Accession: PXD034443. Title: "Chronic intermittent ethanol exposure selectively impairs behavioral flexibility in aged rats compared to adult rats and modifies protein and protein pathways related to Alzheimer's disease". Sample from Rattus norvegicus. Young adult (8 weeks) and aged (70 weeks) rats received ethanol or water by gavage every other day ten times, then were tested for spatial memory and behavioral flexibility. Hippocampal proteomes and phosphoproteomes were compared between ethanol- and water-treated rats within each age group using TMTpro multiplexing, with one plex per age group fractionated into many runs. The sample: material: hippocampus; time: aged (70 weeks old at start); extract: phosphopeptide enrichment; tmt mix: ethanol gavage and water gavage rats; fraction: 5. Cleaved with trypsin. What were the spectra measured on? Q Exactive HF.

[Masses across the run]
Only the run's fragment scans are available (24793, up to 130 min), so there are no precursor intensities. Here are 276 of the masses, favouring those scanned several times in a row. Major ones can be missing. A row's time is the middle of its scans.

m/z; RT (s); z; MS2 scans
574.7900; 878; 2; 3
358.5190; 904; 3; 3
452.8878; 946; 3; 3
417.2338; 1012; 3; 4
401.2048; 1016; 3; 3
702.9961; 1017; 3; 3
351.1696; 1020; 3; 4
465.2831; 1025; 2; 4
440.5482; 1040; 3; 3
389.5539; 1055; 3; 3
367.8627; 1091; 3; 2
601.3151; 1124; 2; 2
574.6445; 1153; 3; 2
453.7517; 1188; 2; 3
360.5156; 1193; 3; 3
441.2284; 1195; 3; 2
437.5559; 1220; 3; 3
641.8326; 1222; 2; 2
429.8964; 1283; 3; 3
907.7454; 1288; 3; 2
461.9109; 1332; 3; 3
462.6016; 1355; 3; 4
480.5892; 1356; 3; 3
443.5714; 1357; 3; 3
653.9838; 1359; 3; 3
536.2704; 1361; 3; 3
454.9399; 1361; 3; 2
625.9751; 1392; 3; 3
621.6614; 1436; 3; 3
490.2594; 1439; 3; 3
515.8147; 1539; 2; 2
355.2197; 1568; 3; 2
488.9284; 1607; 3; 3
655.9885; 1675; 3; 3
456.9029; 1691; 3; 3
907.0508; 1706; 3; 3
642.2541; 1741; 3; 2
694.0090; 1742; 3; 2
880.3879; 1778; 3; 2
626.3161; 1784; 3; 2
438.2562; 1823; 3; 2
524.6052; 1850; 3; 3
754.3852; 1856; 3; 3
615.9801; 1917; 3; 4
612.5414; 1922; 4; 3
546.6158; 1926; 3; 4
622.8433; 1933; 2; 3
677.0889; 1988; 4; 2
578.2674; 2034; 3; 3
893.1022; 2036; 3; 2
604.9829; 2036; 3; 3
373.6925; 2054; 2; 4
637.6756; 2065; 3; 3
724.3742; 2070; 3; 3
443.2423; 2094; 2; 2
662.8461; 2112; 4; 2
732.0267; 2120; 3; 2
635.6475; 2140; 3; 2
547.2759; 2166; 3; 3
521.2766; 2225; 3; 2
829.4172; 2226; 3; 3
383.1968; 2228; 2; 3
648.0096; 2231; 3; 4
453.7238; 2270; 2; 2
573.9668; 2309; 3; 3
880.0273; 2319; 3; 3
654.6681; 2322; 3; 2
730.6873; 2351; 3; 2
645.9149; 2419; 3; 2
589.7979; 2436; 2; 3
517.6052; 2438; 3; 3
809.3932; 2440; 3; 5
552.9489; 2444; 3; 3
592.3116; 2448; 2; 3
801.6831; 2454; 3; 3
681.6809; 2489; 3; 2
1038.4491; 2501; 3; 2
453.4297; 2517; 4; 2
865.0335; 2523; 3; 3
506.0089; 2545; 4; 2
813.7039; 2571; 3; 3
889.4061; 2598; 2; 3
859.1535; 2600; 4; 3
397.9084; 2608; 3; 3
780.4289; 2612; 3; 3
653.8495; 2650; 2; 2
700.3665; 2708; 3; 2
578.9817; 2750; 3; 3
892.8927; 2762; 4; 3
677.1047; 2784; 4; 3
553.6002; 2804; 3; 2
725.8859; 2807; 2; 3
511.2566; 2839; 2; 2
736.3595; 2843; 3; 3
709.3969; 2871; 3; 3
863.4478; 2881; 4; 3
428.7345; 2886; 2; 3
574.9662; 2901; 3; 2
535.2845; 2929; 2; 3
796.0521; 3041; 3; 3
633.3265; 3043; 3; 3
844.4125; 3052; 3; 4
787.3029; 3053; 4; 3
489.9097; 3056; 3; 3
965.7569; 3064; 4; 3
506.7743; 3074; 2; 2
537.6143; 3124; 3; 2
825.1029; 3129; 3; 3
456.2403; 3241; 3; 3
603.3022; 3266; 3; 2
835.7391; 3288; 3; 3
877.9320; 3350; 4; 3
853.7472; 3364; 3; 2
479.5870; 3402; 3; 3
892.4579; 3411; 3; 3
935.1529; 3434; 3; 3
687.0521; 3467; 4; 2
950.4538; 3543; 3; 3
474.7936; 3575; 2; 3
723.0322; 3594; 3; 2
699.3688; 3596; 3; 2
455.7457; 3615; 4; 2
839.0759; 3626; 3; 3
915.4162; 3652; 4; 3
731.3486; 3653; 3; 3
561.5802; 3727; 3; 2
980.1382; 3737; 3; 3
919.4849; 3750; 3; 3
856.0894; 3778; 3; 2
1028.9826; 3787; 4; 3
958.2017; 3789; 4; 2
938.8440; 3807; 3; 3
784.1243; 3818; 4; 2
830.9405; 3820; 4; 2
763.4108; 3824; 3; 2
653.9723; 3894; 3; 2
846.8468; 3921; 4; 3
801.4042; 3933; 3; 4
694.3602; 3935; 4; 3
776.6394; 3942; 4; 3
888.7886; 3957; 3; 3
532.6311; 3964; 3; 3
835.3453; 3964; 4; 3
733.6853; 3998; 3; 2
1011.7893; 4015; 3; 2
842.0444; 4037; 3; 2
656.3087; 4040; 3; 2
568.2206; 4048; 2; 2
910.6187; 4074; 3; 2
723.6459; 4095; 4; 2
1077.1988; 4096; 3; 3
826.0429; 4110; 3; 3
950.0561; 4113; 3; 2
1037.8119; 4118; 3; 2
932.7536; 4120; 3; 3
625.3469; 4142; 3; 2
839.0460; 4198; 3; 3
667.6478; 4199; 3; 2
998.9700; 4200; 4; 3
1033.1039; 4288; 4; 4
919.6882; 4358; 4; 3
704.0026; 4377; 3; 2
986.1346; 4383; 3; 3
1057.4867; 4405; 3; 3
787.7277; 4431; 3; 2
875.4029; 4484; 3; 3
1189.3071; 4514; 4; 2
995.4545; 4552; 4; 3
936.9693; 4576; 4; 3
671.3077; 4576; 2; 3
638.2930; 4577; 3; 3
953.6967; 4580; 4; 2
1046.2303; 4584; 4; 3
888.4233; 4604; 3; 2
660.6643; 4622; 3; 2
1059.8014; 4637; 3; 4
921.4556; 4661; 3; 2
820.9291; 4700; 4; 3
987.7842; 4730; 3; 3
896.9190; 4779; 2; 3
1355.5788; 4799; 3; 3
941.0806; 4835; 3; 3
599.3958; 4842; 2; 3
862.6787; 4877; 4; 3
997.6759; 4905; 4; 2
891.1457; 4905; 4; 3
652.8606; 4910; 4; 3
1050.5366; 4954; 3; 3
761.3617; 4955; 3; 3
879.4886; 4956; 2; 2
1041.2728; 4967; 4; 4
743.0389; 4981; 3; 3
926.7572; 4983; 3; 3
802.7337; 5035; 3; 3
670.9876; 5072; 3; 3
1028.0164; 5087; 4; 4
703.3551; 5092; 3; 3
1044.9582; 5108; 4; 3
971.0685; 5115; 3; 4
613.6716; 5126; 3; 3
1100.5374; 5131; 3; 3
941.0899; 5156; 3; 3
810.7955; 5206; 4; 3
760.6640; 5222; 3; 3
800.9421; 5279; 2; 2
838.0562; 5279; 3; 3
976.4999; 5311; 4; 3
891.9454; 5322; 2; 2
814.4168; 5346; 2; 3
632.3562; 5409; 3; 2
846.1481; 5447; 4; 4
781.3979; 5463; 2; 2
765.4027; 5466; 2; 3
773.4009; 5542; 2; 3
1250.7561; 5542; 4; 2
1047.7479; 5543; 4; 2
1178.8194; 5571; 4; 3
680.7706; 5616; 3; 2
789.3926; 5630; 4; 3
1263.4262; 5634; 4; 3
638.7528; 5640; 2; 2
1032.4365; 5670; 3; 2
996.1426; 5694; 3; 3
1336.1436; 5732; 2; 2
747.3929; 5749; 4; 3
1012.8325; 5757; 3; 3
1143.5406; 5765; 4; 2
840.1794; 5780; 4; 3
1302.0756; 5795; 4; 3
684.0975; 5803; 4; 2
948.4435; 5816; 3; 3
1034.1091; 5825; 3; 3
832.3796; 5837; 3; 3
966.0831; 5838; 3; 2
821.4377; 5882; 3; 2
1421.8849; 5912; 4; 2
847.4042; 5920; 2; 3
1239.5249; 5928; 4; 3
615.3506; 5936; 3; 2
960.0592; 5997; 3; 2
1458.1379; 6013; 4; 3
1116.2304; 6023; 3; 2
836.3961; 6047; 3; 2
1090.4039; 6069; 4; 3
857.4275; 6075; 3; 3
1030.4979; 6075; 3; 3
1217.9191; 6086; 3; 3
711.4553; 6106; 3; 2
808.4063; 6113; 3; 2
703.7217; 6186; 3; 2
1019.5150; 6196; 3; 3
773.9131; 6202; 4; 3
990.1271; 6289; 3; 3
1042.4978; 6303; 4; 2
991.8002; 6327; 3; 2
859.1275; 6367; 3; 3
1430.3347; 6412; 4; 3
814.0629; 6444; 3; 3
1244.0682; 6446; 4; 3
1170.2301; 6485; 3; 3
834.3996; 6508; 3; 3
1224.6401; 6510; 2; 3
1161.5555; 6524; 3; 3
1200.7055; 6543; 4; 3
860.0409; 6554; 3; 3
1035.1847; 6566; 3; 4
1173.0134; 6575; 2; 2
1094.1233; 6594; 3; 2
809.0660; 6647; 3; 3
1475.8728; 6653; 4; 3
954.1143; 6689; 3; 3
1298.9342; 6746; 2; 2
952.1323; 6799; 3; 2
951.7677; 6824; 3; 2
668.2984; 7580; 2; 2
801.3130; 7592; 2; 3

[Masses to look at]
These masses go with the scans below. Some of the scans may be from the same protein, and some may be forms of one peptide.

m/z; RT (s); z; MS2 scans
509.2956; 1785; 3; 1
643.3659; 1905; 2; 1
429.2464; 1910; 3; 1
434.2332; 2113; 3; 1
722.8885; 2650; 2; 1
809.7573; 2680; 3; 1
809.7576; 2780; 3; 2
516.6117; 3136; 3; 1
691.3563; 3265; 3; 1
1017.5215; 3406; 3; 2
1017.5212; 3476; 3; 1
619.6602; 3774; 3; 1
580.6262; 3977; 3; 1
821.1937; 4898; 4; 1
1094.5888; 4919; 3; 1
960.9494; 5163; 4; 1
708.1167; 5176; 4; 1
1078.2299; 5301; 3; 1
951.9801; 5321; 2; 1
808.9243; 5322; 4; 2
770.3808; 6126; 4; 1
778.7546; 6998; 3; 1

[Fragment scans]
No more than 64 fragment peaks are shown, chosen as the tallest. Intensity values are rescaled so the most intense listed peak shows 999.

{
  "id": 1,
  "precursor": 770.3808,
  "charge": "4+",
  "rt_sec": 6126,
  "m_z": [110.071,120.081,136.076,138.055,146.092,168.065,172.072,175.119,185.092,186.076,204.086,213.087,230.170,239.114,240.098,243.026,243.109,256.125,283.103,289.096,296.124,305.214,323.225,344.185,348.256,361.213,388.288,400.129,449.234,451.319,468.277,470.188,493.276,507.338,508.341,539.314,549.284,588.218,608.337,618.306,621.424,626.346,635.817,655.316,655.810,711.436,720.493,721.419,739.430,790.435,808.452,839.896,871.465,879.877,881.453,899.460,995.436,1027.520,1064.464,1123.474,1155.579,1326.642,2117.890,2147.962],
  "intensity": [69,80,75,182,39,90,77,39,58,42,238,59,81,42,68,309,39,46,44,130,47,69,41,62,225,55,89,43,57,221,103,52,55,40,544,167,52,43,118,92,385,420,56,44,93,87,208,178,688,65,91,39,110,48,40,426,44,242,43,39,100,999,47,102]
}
Match: (+304.21)-VM(+15.99)GISQDNWHNC(+57.02)TRAAARESPTTR
Estimated probability: 55%
Also possible: something unlisted 45%
Marked peaks:
110.07  imm. H
175.12  y1+
305.21  cleaved tag
608.34  b3+
721.42  b4+
790.44  b5-H2O+
808.45  b5+
899.46  y8-H2O+

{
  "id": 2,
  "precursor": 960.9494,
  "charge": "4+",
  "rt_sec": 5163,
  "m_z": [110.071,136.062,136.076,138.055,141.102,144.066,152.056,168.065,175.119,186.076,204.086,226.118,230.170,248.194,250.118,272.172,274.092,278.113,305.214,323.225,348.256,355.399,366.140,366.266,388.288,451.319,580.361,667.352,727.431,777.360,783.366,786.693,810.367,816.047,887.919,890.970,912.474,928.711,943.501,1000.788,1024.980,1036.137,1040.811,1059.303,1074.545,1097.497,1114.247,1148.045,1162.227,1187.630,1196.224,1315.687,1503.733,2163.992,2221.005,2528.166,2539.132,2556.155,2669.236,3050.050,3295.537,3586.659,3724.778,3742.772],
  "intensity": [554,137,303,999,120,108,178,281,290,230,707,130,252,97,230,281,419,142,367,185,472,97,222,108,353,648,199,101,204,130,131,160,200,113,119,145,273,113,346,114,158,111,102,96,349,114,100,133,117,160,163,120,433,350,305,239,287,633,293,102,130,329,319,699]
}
Match: (+304.21)-VVDRQEEGNGDSGGS(+79.97)FQNGHAQLMTDFEK(+304.21)
Estimated probability: 70%
Also possible: (+304.21)-VVDRQEEGNGDS(+79.97)GGSFQNGHAQLMTDFEK(+304.21) 20%
Localization is not certain.
Marked peaks for the first candidate:
110.07  imm. H
305.21  cleaved tag
451.32  y1+
580.36  y2+
727.43  y3+
943.50  y5+
1024.98  b17-H3PO4++
1074.55  y6+
1097.50  y16++
1187.63  y7+
1315.69  y8+
1503.73  b11+
2556.16  b22-H3PO4+
2669.24  b23-H3PO4+

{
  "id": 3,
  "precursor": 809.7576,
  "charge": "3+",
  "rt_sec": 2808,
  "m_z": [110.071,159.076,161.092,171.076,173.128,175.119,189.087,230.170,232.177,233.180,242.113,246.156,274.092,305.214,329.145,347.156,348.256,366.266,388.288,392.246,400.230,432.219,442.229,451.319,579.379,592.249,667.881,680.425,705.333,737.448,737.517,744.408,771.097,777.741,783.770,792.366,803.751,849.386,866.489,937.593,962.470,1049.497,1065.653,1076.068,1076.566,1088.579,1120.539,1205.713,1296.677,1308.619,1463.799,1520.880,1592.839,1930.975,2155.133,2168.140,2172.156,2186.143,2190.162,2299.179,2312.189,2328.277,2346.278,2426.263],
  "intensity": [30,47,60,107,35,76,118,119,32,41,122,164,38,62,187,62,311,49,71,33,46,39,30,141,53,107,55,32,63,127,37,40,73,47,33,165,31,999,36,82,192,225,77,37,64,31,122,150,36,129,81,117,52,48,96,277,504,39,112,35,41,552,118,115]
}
Match: (+304.21)-K(+304.21)AEGAGT(+79.97)EEEGTQK(+304.21)
Estimated probability: 90%
Marked peaks:
305.21  cleaved tag
451.32  y1+
579.38  y2+
667.88  b8-H3PO4++
680.43  y3+
737.45  y4+
737.52  b1+
803.75  precursor-H2O+++
866.49  y5+
937.59  b3+
1065.65  b5+
1205.71  b7-H3PO4+
1463.80  b9-H3PO4+
1592.84  b10-H3PO4+

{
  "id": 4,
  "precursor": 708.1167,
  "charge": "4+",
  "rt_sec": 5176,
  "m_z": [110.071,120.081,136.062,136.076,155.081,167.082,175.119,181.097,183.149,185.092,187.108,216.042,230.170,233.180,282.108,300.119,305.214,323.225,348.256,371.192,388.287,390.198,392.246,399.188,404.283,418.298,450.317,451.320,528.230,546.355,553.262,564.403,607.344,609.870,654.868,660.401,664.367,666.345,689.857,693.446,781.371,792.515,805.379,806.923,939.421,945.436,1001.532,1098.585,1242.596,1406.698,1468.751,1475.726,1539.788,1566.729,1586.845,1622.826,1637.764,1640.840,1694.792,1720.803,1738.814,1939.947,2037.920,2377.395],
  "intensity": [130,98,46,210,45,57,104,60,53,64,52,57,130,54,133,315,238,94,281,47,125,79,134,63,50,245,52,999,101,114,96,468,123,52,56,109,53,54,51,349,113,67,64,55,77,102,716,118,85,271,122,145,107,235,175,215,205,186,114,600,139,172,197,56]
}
Match: (+304.21)-VEDRQS(+79.97)PPLC(+57.02)ATPSDVELK(+304.21)
Estimated probability: 99%
Marked peaks:
167.08  internal-PS-H2O
185.09  internal-PS
282.11  internal-PSD-H2O
300.12  internal-PSD
305.21  cleaved tag
399.19  internal-PSDV
404.28  b1+
451.32  y1+
528.23  internal-PSDVE
564.40  y2+
654.87  b9-H3PO4++
693.45  y3+
792.52  y4+
1001.53  b6-H3PO4+
1098.59  b7-H3PO4+
1406.70  b9+
1468.75  b10-H3PO4+
1539.79  b11-H3PO4+
1566.73  b10+
1637.76  b11+
1640.84  b12-H3PO4+
1720.80  b12-H2O+
1738.81  b12+
1939.95  b15-H3PO4+
2037.92  b15+

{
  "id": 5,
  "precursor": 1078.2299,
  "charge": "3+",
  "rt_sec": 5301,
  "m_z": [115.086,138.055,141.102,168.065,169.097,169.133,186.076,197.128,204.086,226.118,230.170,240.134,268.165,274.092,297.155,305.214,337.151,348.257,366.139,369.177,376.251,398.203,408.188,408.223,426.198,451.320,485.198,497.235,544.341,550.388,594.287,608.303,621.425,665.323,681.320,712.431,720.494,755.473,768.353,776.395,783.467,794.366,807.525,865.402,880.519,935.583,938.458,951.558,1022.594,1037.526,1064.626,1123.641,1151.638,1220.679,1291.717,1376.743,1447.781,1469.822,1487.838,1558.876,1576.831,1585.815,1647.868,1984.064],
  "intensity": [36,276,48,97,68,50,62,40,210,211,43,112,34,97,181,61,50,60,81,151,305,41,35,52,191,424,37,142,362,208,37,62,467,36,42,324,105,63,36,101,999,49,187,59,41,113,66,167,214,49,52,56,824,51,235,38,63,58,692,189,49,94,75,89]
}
Match: (+304.21)-APAPAAPAAEPQAEAPVASS(+79.97)EQSVAVK(+304.21)
Estimated probability: 55%
Also possible: (+304.21)-APAPAAPAAEPQAEAPVAS(+79.97)SEQSVAVK(+304.21) 45%
Localization is not certain.
Marked peaks for the first candidate:
141.10  internal-PA-CO
169.10  internal-PA
169.13  internal-PV-CO
197.13  internal-PV
226.12  internal-PQ
240.13  internal-APA
268.17  internal-APV
297.16  internal-PQA
305.21  cleaved tag
348.26  a1+
369.18  internal-PAAE
376.25  b1+
408.22  internal-PAPAA
426.20  internal-AEPQ
451.32  y1+
497.24  internal-PQAEA
544.34  b3+
550.39  y2+
594.29  internal-PAAEPQ
621.43  y3+
712.43  b5+
720.49  y4+
755.47  a6+
783.47  b6+
807.53  y5+
880.52  b7+
935.58  y6+
951.56  b8+
1022.59  b9+
1064.63  y7+
1123.64  a10+
1151.64  b10+
1220.68  y9-H3PO4+
1291.72  y10-H3PO4+
1376.74  b12+
1447.78  b13+
1487.84  y12-H3PO4+
1558.88  y13-H3PO4+
1576.83  b14+
1585.82  y12+
1647.87  b15+

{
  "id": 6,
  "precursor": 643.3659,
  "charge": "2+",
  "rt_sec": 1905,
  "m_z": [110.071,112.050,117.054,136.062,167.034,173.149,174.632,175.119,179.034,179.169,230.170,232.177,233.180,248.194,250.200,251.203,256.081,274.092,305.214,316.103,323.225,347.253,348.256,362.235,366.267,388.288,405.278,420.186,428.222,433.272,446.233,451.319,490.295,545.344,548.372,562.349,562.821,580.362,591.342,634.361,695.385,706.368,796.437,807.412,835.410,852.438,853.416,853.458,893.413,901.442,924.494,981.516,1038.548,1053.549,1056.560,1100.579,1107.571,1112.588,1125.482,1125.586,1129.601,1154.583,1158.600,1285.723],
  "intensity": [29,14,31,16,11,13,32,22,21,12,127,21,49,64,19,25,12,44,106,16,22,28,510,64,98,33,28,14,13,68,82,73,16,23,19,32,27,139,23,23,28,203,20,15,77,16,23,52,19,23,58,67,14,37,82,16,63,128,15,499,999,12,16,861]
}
Match: (+304.21)-GAGTDEK(+304.21)
Estimated probability: 99%
Marked peaks:
305.21  cleaved tag
362.24  b1+
405.28  a2+
433.27  b2+
451.32  y1+
490.30  b3+
562.35  y2-H2O+
580.36  y2+
591.34  b4+
634.36  precursor-H2O++
695.39  y3+
706.37  b5+
796.44  y4+
807.41  a6+
835.41  b6+
853.46  y5+
924.49  y6+
1285.72  precursor+

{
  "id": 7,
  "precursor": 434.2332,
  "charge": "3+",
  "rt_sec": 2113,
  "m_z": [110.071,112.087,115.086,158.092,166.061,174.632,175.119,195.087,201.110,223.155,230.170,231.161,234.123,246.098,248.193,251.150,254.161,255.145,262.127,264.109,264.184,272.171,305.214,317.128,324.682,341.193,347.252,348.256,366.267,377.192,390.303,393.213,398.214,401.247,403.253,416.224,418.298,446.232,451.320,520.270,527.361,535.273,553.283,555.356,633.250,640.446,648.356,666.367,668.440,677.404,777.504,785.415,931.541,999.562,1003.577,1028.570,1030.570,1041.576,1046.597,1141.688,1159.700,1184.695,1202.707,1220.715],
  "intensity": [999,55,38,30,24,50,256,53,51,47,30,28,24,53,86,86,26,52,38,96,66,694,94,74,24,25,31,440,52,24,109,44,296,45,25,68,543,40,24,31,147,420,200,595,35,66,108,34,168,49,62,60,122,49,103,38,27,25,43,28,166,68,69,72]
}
Match: (+304.21)-LHLHGS(+79.97)PR
Estimated probability: 99%
Marked peaks:
110.07  imm. H
112.09  imm. R-NH3
158.09  y1-NH3+
175.12  y1+
195.09  internal-HG
223.16  internal-HL-CO
251.15  internal-HL
254.16  y2-H2O+
255.15  y2-NH3+
272.17  y2+
305.21  cleaved tag
317.13  y5++
324.68  y6-H3PO4++
341.19  y3-H3PO4+
390.30  a1+
393.21  y7-H3PO4++
398.21  y4-H3PO4+
403.25  b4++
418.30  b1+
527.36  a2+
535.27  y5-H3PO4+
555.36  b2+
633.25  y5+
640.45  a3+
648.36  y6-H3PO4+
668.44  b3+
785.42  y7-H3PO4+
931.54  b6-H3PO4+

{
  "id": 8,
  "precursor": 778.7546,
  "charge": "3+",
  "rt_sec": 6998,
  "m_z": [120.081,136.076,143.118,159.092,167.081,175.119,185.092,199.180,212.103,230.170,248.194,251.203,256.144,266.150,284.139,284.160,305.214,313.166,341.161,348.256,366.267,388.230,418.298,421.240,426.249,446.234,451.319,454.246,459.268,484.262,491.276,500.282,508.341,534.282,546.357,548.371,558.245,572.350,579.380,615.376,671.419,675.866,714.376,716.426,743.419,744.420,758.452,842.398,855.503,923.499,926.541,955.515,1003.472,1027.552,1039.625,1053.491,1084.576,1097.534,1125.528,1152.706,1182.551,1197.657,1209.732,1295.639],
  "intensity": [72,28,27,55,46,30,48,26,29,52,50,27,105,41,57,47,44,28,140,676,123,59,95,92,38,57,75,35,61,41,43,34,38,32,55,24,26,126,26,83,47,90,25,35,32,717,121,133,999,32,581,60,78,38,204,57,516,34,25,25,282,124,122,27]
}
Match: (+304.21)-LQS(+79.97)EPWGLIAPSVLAAAAR
Estimated probability: 99%
Marked peaks:
159.09  imm. W
167.08  internal-PS-H2O
175.12  y1+
185.09  internal-PS
256.14  internal-PW-CO
266.15  internal-PSV-H2O
284.14  internal-PW
284.16  internal-PSV
305.21  cleaved tag
341.16  internal-PWG
388.23  y4+
418.30  b1+
454.25  internal-PWGL
459.27  y5+
546.36  b2+
572.35  y6+
615.38  b3-H3PO4+
671.42  y7+
744.42  b4-H3PO4+
758.45  y8+
842.40  b4+
855.50  y9+
926.54  y10+
1027.55  b6-H3PO4+
1039.63  y11+
1084.58  b7-H3PO4+
1097.53  a6+
1125.53  b6+
1152.71  y12+
1182.55  b7+
1197.66  b8-H3PO4+
1209.73  y13+
1295.64  b8+

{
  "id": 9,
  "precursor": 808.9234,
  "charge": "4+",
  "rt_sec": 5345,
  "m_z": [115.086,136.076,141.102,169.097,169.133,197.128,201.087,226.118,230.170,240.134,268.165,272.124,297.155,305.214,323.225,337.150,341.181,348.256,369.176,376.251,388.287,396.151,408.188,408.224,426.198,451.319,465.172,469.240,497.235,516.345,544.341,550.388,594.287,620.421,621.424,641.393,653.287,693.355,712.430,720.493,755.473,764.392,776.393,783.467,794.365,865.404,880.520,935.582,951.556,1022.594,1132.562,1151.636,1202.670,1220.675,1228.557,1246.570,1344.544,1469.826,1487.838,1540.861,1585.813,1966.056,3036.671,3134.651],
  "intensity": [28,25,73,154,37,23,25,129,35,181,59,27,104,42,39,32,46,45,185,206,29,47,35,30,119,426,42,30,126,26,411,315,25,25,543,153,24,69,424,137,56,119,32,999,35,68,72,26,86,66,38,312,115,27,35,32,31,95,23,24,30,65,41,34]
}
Match: (+304.21)-APAPAAPAAEPQAEAPVAS(+79.97)SEQSVAVK(+304.21)
Estimated probability: 50%
Also possible: (+304.21)-APAPAAPAAEPQAEAPVASS(+79.97)EQSVAVK(+304.21) 45%
Localization is not certain.
Marked peaks for the first candidate:
141.10  internal-PA-CO
169.10  internal-PA
169.13  internal-PV-CO
197.13  internal-PV
201.09  internal-AE
226.12  internal-PQ
240.13  internal-APA
268.17  internal-APV
272.12  internal-AAE
297.16  internal-PQA
305.21  cleaved tag
348.26  a1+
369.18  internal-PAAE
376.25  b1+
408.22  internal-PAPAA
426.20  internal-AEPQ
451.32  y1+
497.24  internal-PQAEA
516.35  a3+
544.34  b3+
550.39  y2+
594.29  internal-PAAEPQ
621.42  y3+
641.39  b4+
712.43  b5+
720.49  y4+
755.47  a6+
783.47  b6+
880.52  b7+
935.58  y6+
951.56  b8+
1022.59  b9+
1132.56  y19-H2O++
1151.64  b10+
1220.68  y9-H3PO4+
1487.84  y12-H3PO4+
1585.81  y12+

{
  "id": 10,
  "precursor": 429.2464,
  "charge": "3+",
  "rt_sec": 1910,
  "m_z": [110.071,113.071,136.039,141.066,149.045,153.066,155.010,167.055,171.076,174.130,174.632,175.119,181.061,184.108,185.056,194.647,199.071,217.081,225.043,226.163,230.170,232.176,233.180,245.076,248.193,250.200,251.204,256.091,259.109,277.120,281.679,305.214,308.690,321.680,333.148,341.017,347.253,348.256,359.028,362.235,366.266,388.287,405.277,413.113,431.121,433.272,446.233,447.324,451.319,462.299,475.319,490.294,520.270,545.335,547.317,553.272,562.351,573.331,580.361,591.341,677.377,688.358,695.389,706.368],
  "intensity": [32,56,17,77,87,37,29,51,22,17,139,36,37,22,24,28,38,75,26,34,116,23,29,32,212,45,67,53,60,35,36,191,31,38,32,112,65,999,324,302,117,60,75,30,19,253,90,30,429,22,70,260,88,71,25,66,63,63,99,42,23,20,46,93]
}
Same neutral mass as scan 6, at another charge and at about the same time. Recurring here: scan 6's b1+, b2+, b3+, b4+, b5+, y1+, y2+ and y3+.
Match: (+304.21)-GAGTDEK(+304.21)
Estimated probability: 99%
Marked peaks:
226.16  y1++
281.68  y2-H2O++
305.21  cleaved tag
362.24  b1+
405.28  a2+
433.27  b2+
451.32  y1+
462.30  a3+
490.29  b3+
562.35  y2-H2O+
573.33  b4-H2O+
580.36  y2+
591.34  b4+
677.38  y3-H2O+
688.36  b5-H2O+
695.39  y3+
706.37  b5+

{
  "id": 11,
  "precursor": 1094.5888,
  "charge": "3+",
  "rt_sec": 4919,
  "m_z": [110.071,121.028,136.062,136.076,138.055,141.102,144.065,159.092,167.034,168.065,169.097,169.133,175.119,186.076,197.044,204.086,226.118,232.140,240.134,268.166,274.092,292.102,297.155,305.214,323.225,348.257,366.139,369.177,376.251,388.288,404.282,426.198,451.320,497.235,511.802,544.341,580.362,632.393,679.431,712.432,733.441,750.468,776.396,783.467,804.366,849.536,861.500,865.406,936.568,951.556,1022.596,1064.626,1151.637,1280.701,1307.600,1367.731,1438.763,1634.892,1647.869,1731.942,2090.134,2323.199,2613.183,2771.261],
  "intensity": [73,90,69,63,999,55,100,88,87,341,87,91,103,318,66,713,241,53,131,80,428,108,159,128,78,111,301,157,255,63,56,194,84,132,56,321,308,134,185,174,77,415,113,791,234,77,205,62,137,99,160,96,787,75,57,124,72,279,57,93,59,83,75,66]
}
Match: (+304.21)-APAPAAPAAEPQAEAPVASSEQSVAVK(+304.21)E
Estimated probability: 99%
Marked peaks:
240.13  internal-APA
268.17  internal-APV
297.16  internal-PQA
305.21  cleaved tag
348.26  a1+
369.18  internal-PAAE
376.25  b1+
426.20  internal-AEPQ
497.24  internal-PQAEA
544.34  b3+
580.36  y2+
679.43  y3+
712.43  b5+
733.44  y4-NH3+
750.47  y4+
783.47  b6+
849.54  y5+
936.57  y6+
951.56  b8+
1022.60  b9+
1064.63  y7+
1151.64  b10+
1280.70  y9+
1367.73  y10+
1438.76  y11+
1634.89  y13+
1647.87  b15+

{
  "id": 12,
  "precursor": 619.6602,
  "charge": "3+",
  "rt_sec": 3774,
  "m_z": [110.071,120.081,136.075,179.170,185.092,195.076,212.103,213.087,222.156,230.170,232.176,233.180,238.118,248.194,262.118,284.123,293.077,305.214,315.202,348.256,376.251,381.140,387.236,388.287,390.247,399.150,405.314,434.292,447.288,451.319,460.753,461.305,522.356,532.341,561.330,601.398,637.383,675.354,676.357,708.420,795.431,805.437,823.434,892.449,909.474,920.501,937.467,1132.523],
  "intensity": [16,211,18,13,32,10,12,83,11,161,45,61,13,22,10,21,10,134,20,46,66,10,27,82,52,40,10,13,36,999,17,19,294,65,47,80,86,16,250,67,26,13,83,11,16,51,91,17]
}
Match: (+304.21)-AANDFNPDADAK(+304.21)
Estimated probability: 99%
Marked peaks:
120.08  imm. F
185.09  internal-PD-CO
212.10  internal-NP
213.09  internal-PD
262.12  internal-FN
284.12  internal-PDA
305.21  cleaved tag
348.26  a1+
376.25  b1+
399.15  internal-PDAD
434.29  y1-NH3+
447.29  b2+
451.32  y1+
460.75  y6++
522.36  y2+
561.33  b3+
637.38  y3+
676.36  b4+
708.42  y4+
805.44  y5-H2O+
909.47  a6+
920.50  y6+
937.47  b6+
1132.52  b8-NH3+

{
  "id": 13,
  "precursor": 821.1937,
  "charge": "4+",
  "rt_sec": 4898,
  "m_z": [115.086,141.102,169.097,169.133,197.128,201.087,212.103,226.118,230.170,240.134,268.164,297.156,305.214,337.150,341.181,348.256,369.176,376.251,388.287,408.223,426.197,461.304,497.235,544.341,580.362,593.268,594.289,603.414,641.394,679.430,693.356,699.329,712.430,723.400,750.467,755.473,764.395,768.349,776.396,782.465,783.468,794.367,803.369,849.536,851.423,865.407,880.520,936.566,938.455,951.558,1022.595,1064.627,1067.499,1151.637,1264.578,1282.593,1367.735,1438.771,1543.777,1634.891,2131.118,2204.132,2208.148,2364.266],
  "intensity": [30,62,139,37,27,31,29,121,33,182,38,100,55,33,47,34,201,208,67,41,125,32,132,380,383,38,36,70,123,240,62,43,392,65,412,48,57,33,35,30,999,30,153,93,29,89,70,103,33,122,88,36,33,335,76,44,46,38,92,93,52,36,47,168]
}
The same neutral mass as scan 11, in a different charge state and at about the same time. The peaks in common include scan 11's y3+, y4+, y5+, y6+, y7+, y10+, y11+ and y13+.
Match: (+304.21)-APAPAAPAAEPQAEAPVASSEQSVAVK(+304.21)E
Estimated probability: 99%
Marked peaks:
141.10  internal-PA-CO
169.10  internal-PA
169.13  internal-PV-CO
197.13  internal-PV
201.09  internal-AE
226.12  internal-PQ
240.13  internal-APA
268.16  internal-APV
297.16  internal-PQA
305.21  cleaved tag
348.26  a1+
369.18  internal-PAAE
376.25  b1+
408.22  internal-PAPAA
426.20  internal-AEPQ
497.24  internal-PQAEA
544.34  b3+
580.36  y2+
594.29  internal-PAAEPQ
603.41  internal-AVK(+304.21)
641.39  b4+
679.43  y3+
712.43  b5+
750.47  y4+
755.47  a6+
783.47  b6+
849.54  y5+
880.52  b7+
936.57  y6+
951.56  b8+
1022.60  b9+
1064.63  y7+
1151.64  b10+
1367.74  y10+
1438.77  y11+
1634.89  y13+
2131.12  y18+

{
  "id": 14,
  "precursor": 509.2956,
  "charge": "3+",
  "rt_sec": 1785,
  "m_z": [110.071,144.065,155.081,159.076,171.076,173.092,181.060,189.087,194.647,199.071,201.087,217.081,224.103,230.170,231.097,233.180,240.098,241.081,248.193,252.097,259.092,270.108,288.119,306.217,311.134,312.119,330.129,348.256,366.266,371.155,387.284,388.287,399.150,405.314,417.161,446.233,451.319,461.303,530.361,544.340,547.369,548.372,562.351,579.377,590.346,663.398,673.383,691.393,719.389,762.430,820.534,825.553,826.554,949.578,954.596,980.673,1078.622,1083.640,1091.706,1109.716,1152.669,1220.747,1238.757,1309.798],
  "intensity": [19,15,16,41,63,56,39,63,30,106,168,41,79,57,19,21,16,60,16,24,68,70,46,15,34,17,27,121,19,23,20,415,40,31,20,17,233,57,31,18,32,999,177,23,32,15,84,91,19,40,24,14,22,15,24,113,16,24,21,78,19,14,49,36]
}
Match: ESAEEK(+304.21)PK(+304.21)
Estimated probability: 99%
Marked peaks:
159.08  internal-SA
173.09  internal-AE-CO
189.09  a2+
199.07  b2-H2O+
201.09  internal-AE
217.08  b2+
231.10  internal-EE-CO
241.08  internal-EE-H2O
259.09  internal-EE
270.11  b3-H2O+
288.12  b3+
312.12  internal-AEE-H2O
330.13  internal-AEE
399.15  b4-H2O+
417.16  b4+
451.32  y1+
530.36  y2-H2O+
544.34  internal-EK(+304.21)-H2O
548.37  y2+
562.35  internal-EK(+304.21)
673.38  internal-EEK(+304.21)-H2O
691.39  internal-EEK(+304.21)
762.43  internal-AEEK(+304.21)
980.67  y3+
1091.71  y4-H2O+
1109.72  y4+
1220.75  y5-H2O+
1238.76  y5+
1309.80  y6+

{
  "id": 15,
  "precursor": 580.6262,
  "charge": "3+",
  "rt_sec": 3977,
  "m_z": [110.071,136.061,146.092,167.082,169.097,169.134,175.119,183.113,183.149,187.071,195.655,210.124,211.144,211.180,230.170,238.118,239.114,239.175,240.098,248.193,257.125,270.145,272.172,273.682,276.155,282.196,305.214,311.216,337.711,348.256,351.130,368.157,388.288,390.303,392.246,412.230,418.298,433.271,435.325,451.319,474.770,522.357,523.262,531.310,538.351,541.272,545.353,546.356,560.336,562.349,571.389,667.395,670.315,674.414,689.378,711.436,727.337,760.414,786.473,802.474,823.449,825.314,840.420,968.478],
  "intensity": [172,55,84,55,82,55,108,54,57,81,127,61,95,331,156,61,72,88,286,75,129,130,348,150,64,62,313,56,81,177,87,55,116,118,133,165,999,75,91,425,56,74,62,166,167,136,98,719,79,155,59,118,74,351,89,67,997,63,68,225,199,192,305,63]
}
Match: (+304.21)-IQQQLGEEAS(+79.97)PR
Estimated probability: 99%
Marked peaks:
175.12  y1+
187.07  internal-GE
257.13  internal-QQ
272.17  y2+
305.21  cleaved tag
390.30  a1+
412.23  y4-H3PO4+
418.30  b1+
541.27  y5-H3PO4+
546.36  b2+
670.32  y6-H3PO4+
674.41  b3+
727.34  y7-H3PO4+
802.47  b4+
825.31  y7+
840.42  y8-H3PO4+
968.48  y9-H3PO4+

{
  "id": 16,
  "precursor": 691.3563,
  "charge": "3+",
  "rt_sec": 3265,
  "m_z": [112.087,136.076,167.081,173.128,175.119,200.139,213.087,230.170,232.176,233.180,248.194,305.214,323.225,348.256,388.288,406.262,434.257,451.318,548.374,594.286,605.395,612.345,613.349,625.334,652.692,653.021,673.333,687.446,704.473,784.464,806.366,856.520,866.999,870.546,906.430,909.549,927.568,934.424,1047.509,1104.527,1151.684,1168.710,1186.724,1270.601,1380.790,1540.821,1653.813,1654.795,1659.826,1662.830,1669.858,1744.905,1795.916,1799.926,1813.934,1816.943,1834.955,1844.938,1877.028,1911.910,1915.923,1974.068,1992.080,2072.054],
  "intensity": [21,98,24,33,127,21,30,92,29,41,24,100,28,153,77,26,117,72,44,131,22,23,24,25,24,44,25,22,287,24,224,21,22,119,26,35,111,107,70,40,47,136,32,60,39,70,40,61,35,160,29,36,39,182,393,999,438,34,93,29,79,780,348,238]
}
Match: (+304.21)-EC(+57.02)PDQLGPS(+79.97)PK(+304.21)R
Estimated probability: 99%
Marked peaks:
112.09  imm. R-NH3
175.12  y1+
305.21  cleaved tag
406.26  a1+
434.26  b1+
594.29  b2+
625.33  y8-NH3++
673.33  b3-H2O+
687.45  y3-NH3+
704.47  y3+
806.37  b4+
870.55  y5-H3PO4+
906.43  a5+
927.57  y6-H3PO4+
934.42  b5+
1047.51  b6+
1104.53  b7+
1168.71  y8-H3PO4+
1270.60  b9-H3PO4+
1380.79  y10-H3PO4+
1540.82  y11-H3PO4+
2072.05  precursor+

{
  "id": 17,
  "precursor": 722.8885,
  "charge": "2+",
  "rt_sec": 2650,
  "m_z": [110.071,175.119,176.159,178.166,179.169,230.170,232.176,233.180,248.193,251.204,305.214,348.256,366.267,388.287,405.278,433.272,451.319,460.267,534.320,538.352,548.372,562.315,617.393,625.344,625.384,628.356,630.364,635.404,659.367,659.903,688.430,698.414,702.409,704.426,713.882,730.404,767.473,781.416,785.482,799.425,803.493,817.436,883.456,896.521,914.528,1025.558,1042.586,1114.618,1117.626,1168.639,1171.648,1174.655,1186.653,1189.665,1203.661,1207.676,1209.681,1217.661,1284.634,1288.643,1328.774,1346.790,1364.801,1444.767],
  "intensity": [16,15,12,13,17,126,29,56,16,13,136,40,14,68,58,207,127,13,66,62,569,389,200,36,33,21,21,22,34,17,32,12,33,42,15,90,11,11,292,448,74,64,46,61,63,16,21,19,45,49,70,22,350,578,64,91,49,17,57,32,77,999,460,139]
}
Match: (+304.21)-QEPAS(+79.97)PK(+304.21)
Estimated probability: 99%
Marked peaks:
305.21  cleaved tag
405.28  a1+
433.27  b1+
451.32  y1+
534.32  a2+
548.37  y2+
562.32  b2+
617.39  y3-H3PO4+
659.37  b3+
688.43  y4-H3PO4+
702.41  a4+
713.88  precursor-H2O++
730.40  b4+
785.48  y5-H3PO4+
799.43  b5-H3PO4+
883.46  y5+
914.53  y6-H3PO4+
1444.77  precursor+

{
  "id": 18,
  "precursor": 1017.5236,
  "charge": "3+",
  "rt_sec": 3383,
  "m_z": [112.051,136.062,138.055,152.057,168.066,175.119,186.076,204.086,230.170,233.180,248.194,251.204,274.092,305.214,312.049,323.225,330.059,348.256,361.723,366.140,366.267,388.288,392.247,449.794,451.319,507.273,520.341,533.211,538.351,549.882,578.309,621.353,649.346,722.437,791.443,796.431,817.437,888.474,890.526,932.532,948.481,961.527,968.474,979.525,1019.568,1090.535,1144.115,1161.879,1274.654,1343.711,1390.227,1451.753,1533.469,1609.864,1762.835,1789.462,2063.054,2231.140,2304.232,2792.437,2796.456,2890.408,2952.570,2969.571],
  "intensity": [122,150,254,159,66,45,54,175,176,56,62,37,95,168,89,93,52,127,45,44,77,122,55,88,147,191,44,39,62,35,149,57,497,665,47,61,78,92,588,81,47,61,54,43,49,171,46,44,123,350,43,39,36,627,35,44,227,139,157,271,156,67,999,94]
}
Match: (+304.21)-SDAAPAASDSK(+304.21)PSS(+79.97)AEPAPSSK(+304.21)
Estimated probability: 50%
Also possible: (+304.21)-SDAAPAASDSK(+304.21)PS(+79.97)SAEPAPSSK(+304.21) 45%; (+304.21)-SDAAPAASDS(+79.97)K(+304.21)PSSAEPAPSSK(+304.21) 5%
Localization is not certain.
Marked peaks for the first candidate:
305.21  cleaved tag
361.72  y4++
392.25  b1+
451.32  y1+
507.27  b2+
520.34  y2-H2O+
538.35  y2+
578.31  b3+
621.35  a4+
649.35  b4+
722.44  y4+
796.43  b11-H2O++
817.44  b6+
888.47  b7+
890.53  y6+
1019.57  y7+
1090.54  b9+
1343.71  y11-H3PO4+
1609.86  b11+
2063.05  b16-H3PO4+
2231.14  b18-H3PO4+
2304.23  y18-H3PO4+

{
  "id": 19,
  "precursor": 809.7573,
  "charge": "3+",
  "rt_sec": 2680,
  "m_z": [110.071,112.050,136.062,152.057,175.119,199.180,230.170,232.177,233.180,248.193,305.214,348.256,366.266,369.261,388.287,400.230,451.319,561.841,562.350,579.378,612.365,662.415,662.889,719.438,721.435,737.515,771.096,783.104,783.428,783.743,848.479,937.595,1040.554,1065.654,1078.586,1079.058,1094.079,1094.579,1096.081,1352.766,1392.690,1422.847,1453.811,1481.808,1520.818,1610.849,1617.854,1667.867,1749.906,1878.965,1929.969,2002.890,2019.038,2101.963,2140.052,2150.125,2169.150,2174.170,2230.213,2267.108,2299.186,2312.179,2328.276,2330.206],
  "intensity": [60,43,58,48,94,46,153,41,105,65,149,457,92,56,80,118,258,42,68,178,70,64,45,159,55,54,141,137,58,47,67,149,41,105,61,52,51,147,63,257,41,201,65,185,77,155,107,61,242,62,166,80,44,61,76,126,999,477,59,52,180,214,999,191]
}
The same precursor as scan 3, but 2 min earlier. A modification may sit on another residue here, which would move the fragments between the two sites. The peaks in common include scan 3's b1+, b3+, b5+, y1+ and y2+.
Match: (+304.21)-K(+304.21)AEGAGTEEEGT(+79.97)QK(+304.21)
Estimated probability: 99%
Marked peaks:
305.21  cleaved tag
369.26  b1++
451.32  y1+
561.84  b6++
562.35  y2-NH3+
579.38  y2+
612.37  b7++
662.42  y3-H3PO4+
719.44  y4-H3PO4+
737.52  b1+
848.48  y5-H3PO4+
937.60  b3+
1065.65  b5+
1352.77  b8+
1392.69  y11-H3PO4+
1453.81  a9+
1481.81  b9+
1610.85  b10+
1667.87  b11+
1878.97  b13-H3PO4+

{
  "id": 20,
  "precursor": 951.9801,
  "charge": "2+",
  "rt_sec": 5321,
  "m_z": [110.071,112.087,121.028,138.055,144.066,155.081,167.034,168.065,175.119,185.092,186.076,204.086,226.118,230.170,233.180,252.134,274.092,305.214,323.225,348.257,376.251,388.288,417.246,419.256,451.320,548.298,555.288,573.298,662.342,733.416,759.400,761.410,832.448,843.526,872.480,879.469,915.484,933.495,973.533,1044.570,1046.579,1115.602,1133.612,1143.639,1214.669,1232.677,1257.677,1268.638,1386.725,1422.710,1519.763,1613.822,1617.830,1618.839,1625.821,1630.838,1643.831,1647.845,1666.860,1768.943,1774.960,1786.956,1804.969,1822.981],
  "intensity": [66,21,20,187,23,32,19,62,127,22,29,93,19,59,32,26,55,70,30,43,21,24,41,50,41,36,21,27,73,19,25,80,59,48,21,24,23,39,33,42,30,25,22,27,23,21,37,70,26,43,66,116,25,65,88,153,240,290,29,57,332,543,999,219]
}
Match: (+304.21)-NENVATLSVSS(+79.97)LER
Estimated probability: 65%
Also possible: (+304.21)-NENVATLSVS(+79.97)SLER 35%
Localization is not certain.
Marked peaks for the first candidate:
112.09  imm. R-NH3
175.12  y1+
305.21  cleaved tag
417.25  y3+
419.26  b1+
548.30  b2+
573.30  y5-H3PO4+
662.34  b3+
733.42  a4+
759.40  y7-H3PO4+
761.41  b4+
832.45  b5+
872.48  y8-H3PO4+
915.48  b6-H2O+
933.50  b6+
973.53  y9-H3PO4+
1044.57  y10-H3PO4+
1046.58  b7+
1115.60  b8-H2O+
1133.61  b8+
1143.64  y11-H3PO4+
1214.67  b9-H2O+
1232.68  b9+
1257.68  y12-H3PO4+
1386.73  y13-H3PO4+

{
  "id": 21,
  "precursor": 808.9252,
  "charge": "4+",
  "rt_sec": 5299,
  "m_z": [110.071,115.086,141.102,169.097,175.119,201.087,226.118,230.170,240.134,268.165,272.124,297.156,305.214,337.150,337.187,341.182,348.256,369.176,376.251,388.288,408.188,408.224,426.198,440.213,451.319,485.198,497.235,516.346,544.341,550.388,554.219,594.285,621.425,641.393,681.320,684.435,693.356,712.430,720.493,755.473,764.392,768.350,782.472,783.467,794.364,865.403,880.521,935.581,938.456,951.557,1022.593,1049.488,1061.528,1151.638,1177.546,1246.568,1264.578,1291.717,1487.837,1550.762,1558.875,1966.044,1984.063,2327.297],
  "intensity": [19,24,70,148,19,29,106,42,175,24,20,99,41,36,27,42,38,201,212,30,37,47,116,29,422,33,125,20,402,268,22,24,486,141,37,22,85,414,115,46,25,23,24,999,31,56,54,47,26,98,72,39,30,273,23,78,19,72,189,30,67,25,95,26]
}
Relative to scan 11, this peptide measures about 49.07 Da lighter. The peaks in common include that scan's b1+, b3+, b5+, b6+, b8+, b9+ and b10+.
Match: (+304.21)-APAPAAPAAEPQAEAPVASS(+79.97)EQSVAVK(+304.21)
Estimated probability: 90%
Marked peaks:
141.10  internal-PA-CO
169.10  internal-PA
201.09  internal-AE
226.12  internal-PQ
240.13  internal-APA
268.17  internal-APV
272.12  internal-AAE
297.16  internal-PQA
305.21  cleaved tag
337.19  internal-PAPA
348.26  a1+
369.18  internal-PAAE
376.25  b1+
408.22  internal-PAPAA
426.20  internal-AEPQ
451.32  y1+
497.24  internal-PQAEA
516.35  a3+
544.34  b3+
550.39  y2+
594.29  internal-PAAEPQ
621.43  y3+
641.39  b4+
684.44  a5+
712.43  b5+
720.49  y4+
755.47  a6+
783.47  b6+
880.52  b7+
935.58  y6+
951.56  b8+
1022.59  b9+
1151.64  b10+
1291.72  y10-H3PO4+
1487.84  y12-H3PO4+
1558.88  y13-H3PO4+

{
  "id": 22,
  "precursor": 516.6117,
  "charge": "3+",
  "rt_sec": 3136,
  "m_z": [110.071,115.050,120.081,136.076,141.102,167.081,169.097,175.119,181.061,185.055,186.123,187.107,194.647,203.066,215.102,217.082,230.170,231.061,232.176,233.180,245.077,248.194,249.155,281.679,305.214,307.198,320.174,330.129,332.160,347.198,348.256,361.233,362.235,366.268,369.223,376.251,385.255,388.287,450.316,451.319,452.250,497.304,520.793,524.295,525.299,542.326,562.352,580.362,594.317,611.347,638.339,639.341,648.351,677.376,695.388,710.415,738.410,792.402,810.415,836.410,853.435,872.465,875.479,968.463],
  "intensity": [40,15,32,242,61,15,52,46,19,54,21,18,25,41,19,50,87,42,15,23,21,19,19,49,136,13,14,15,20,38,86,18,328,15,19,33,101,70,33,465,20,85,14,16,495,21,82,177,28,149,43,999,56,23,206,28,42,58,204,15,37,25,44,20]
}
Match: (+304.21)-GYNVN(+0.98)DEK(+304.21)
Estimated probability: 99%
Marked peaks:
136.08  imm. Y
187.11  internal-VN(+0.98)-CO
203.07  internal-N(+0.98)D-CO
215.10  internal-VN(+0.98)
217.08  internal-DE-CO
231.06  internal-N(+0.98)D
245.08  internal-DE
281.68  y2-H2O++
305.21  cleaved tag
330.13  internal-VN(+0.98)D
362.24  b1+
451.32  y1+
497.30  a2+
525.30  b2+
562.35  y2-H2O+
580.36  y2+
611.35  a3+
639.34  b3+
677.38  y3-H2O+
695.39  y3+
710.42  a4+
738.41  b4+
792.40  y4-H2O+
810.42  y4+
836.41  b5-NH3+
853.44  b5+
968.46  b6+

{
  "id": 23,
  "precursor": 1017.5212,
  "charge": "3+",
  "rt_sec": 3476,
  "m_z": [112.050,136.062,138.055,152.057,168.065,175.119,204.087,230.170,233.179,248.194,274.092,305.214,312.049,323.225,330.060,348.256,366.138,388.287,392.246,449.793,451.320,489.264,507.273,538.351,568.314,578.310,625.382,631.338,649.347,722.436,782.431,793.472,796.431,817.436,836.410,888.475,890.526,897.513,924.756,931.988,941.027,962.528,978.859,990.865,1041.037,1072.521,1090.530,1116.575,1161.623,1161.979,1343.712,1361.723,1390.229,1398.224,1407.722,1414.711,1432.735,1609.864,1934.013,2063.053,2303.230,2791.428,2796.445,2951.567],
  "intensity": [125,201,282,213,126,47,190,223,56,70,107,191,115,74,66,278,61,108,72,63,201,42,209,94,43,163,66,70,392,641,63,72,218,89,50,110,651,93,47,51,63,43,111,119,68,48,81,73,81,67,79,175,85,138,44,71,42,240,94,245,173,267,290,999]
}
Match: (+304.21)-SDAAPAAS(+79.97)DSK(+304.21)PSSAEPAPSSK(+304.21)
Estimated probability: 50%
Also possible: (+304.21)-SDAAPAASDS(+79.97)K(+304.21)PSSAEPAPSSK(+304.21) 50%
Localization is not certain.
Marked peaks for the first candidate:
305.21  cleaved tag
392.25  b1+
451.32  y1+
489.26  b2-H2O+
507.27  b2+
538.35  y2+
578.31  b3+
625.38  y3+
631.34  b4-H2O+
649.35  b4+
722.44  y4+
793.47  y5+
796.43  b11-H3PO4++
817.44  b6+
836.41  b11-H2O++
888.48  b7+
890.53  y6+
897.51  y12++
931.99  b14-H3PO4++
941.03  y13++
1072.52  b9-H3PO4+
1343.71  y11-H2O+
1361.72  y11+
1934.01  b15-H3PO4+
2063.05  b16-H3PO4+

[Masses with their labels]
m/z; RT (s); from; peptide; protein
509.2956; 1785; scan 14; ESAEEK(+304.21)PK(+304.21); Basp1
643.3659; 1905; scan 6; (+304.21)-GAGTDEK(+304.21); Anxa6 (or a close relative)
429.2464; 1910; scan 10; (+304.21)-GAGTDEK(+304.21); Anxa6 (or a close relative)
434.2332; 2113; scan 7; (+304.21)-LHLHGS(+79.97)PR; Adgrb1
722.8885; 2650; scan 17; (+304.21)-QEPAS(+79.97)PK(+304.21); Ncoa2
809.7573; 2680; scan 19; (+304.21)-K(+304.21)AEGAGTEEEGT(+79.97)QK(+304.21); Basp1
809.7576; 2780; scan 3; (+304.21)-K(+304.21)AEGAGT(+79.97)EEEGTQK(+304.21); Basp1
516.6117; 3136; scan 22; (+304.21)-GYNVN(+0.98)DEK(+304.21); Basp1
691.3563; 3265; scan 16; (+304.21)-EC(+57.02)PDQLGPS(+79.97)PK(+304.21)R; Ncoa2
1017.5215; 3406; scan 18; (+304.21)-SDAAPAASDSK(+304.21)PSS(+79.97)AEPAPSSK(+304.21) (site uncertain); a variant or close relative of Basp1
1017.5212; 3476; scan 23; (+304.21)-SDAAPAAS(+79.97)DSK(+304.21)PSSAEPAPSSK(+304.21) (site uncertain); a variant or close relative of Basp1
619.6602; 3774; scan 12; (+304.21)-AANDFNPDADAK(+304.21); Anxa6
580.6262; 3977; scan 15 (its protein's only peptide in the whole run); (+304.21)-IQQQLGEEAS(+79.97)PR; Arhgef40 (rests on one peptide)
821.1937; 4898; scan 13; (+304.21)-APAPAAPAAEPQAEAPVASSEQSVAVK(+304.21)E; Basp1
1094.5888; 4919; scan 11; (+304.21)-APAPAAPAAEPQAEAPVASSEQSVAVK(+304.21)E; Basp1
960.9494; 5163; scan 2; (+304.21)-VVDRQEEGNGDSGGS(+79.97)FQNGHAQLMTDFEK(+304.21) (site uncertain); Adgrb1
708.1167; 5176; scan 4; (+304.21)-VEDRQS(+79.97)PPLC(+57.02)ATPSDVELK(+304.21); Ankrd34c
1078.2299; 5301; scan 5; (+304.21)-APAPAAPAAEPQAEAPVASS(+79.97)EQSVAVK(+304.21) (site uncertain); Basp1
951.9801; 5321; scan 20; (+304.21)-NENVATLSVSS(+79.97)LER (site uncertain); Adgrb1
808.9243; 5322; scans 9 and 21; (+304.21)-APAPAAPAAEPQAEAPVASS(+79.97)EQSVAVK(+304.21); Basp1
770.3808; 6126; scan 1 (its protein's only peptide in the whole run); (+304.21)-VM(+15.99)GISQDNWHNC(+57.02)TRAAARESPTTR (uncertain); RCG61549 (A6HBU2), if the peptide is right (rests on one peptide)
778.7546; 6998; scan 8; (+304.21)-LQS(+79.97)EPWGLIAPSVLAAAAR; Ankrd34c

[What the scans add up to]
- Scans 2, 7 and 20: 3 peptides of Adhesion G protein-coupled receptor B1 (Adgrb1, C0HL12). These scans cover residues 1195-1223, 1280-1287 and 1452-1465 of its 1577 residues.
- Scans 3, 5, 9, 11, 13, 14, 18, 19, 21, 22 and 23: 6 peptides of Brain acid soluble protein 1 (Basp1, Q05175) or of its close relatives.
- Scans 4 and 8: 2 peptides of RCG25748 (Ankrd34c, A6I206). These scans cover residues 176-194 and 250-268 of its 534 residues.
- Scans 6, 10 and 12: 2 peptides of Annexin A6 (Anxa6, P48037). These scans cover residues 359-370 and 450-456 of its 673 residues. 1 of the peptides could also come from a close relative.
- Scans 16 and 17: 2 peptides of Nuclear receptor coactivator 2 (Ncoa2, Q9WUI9). These scans cover residues 21-32 and 732-738 of its 1465 residues.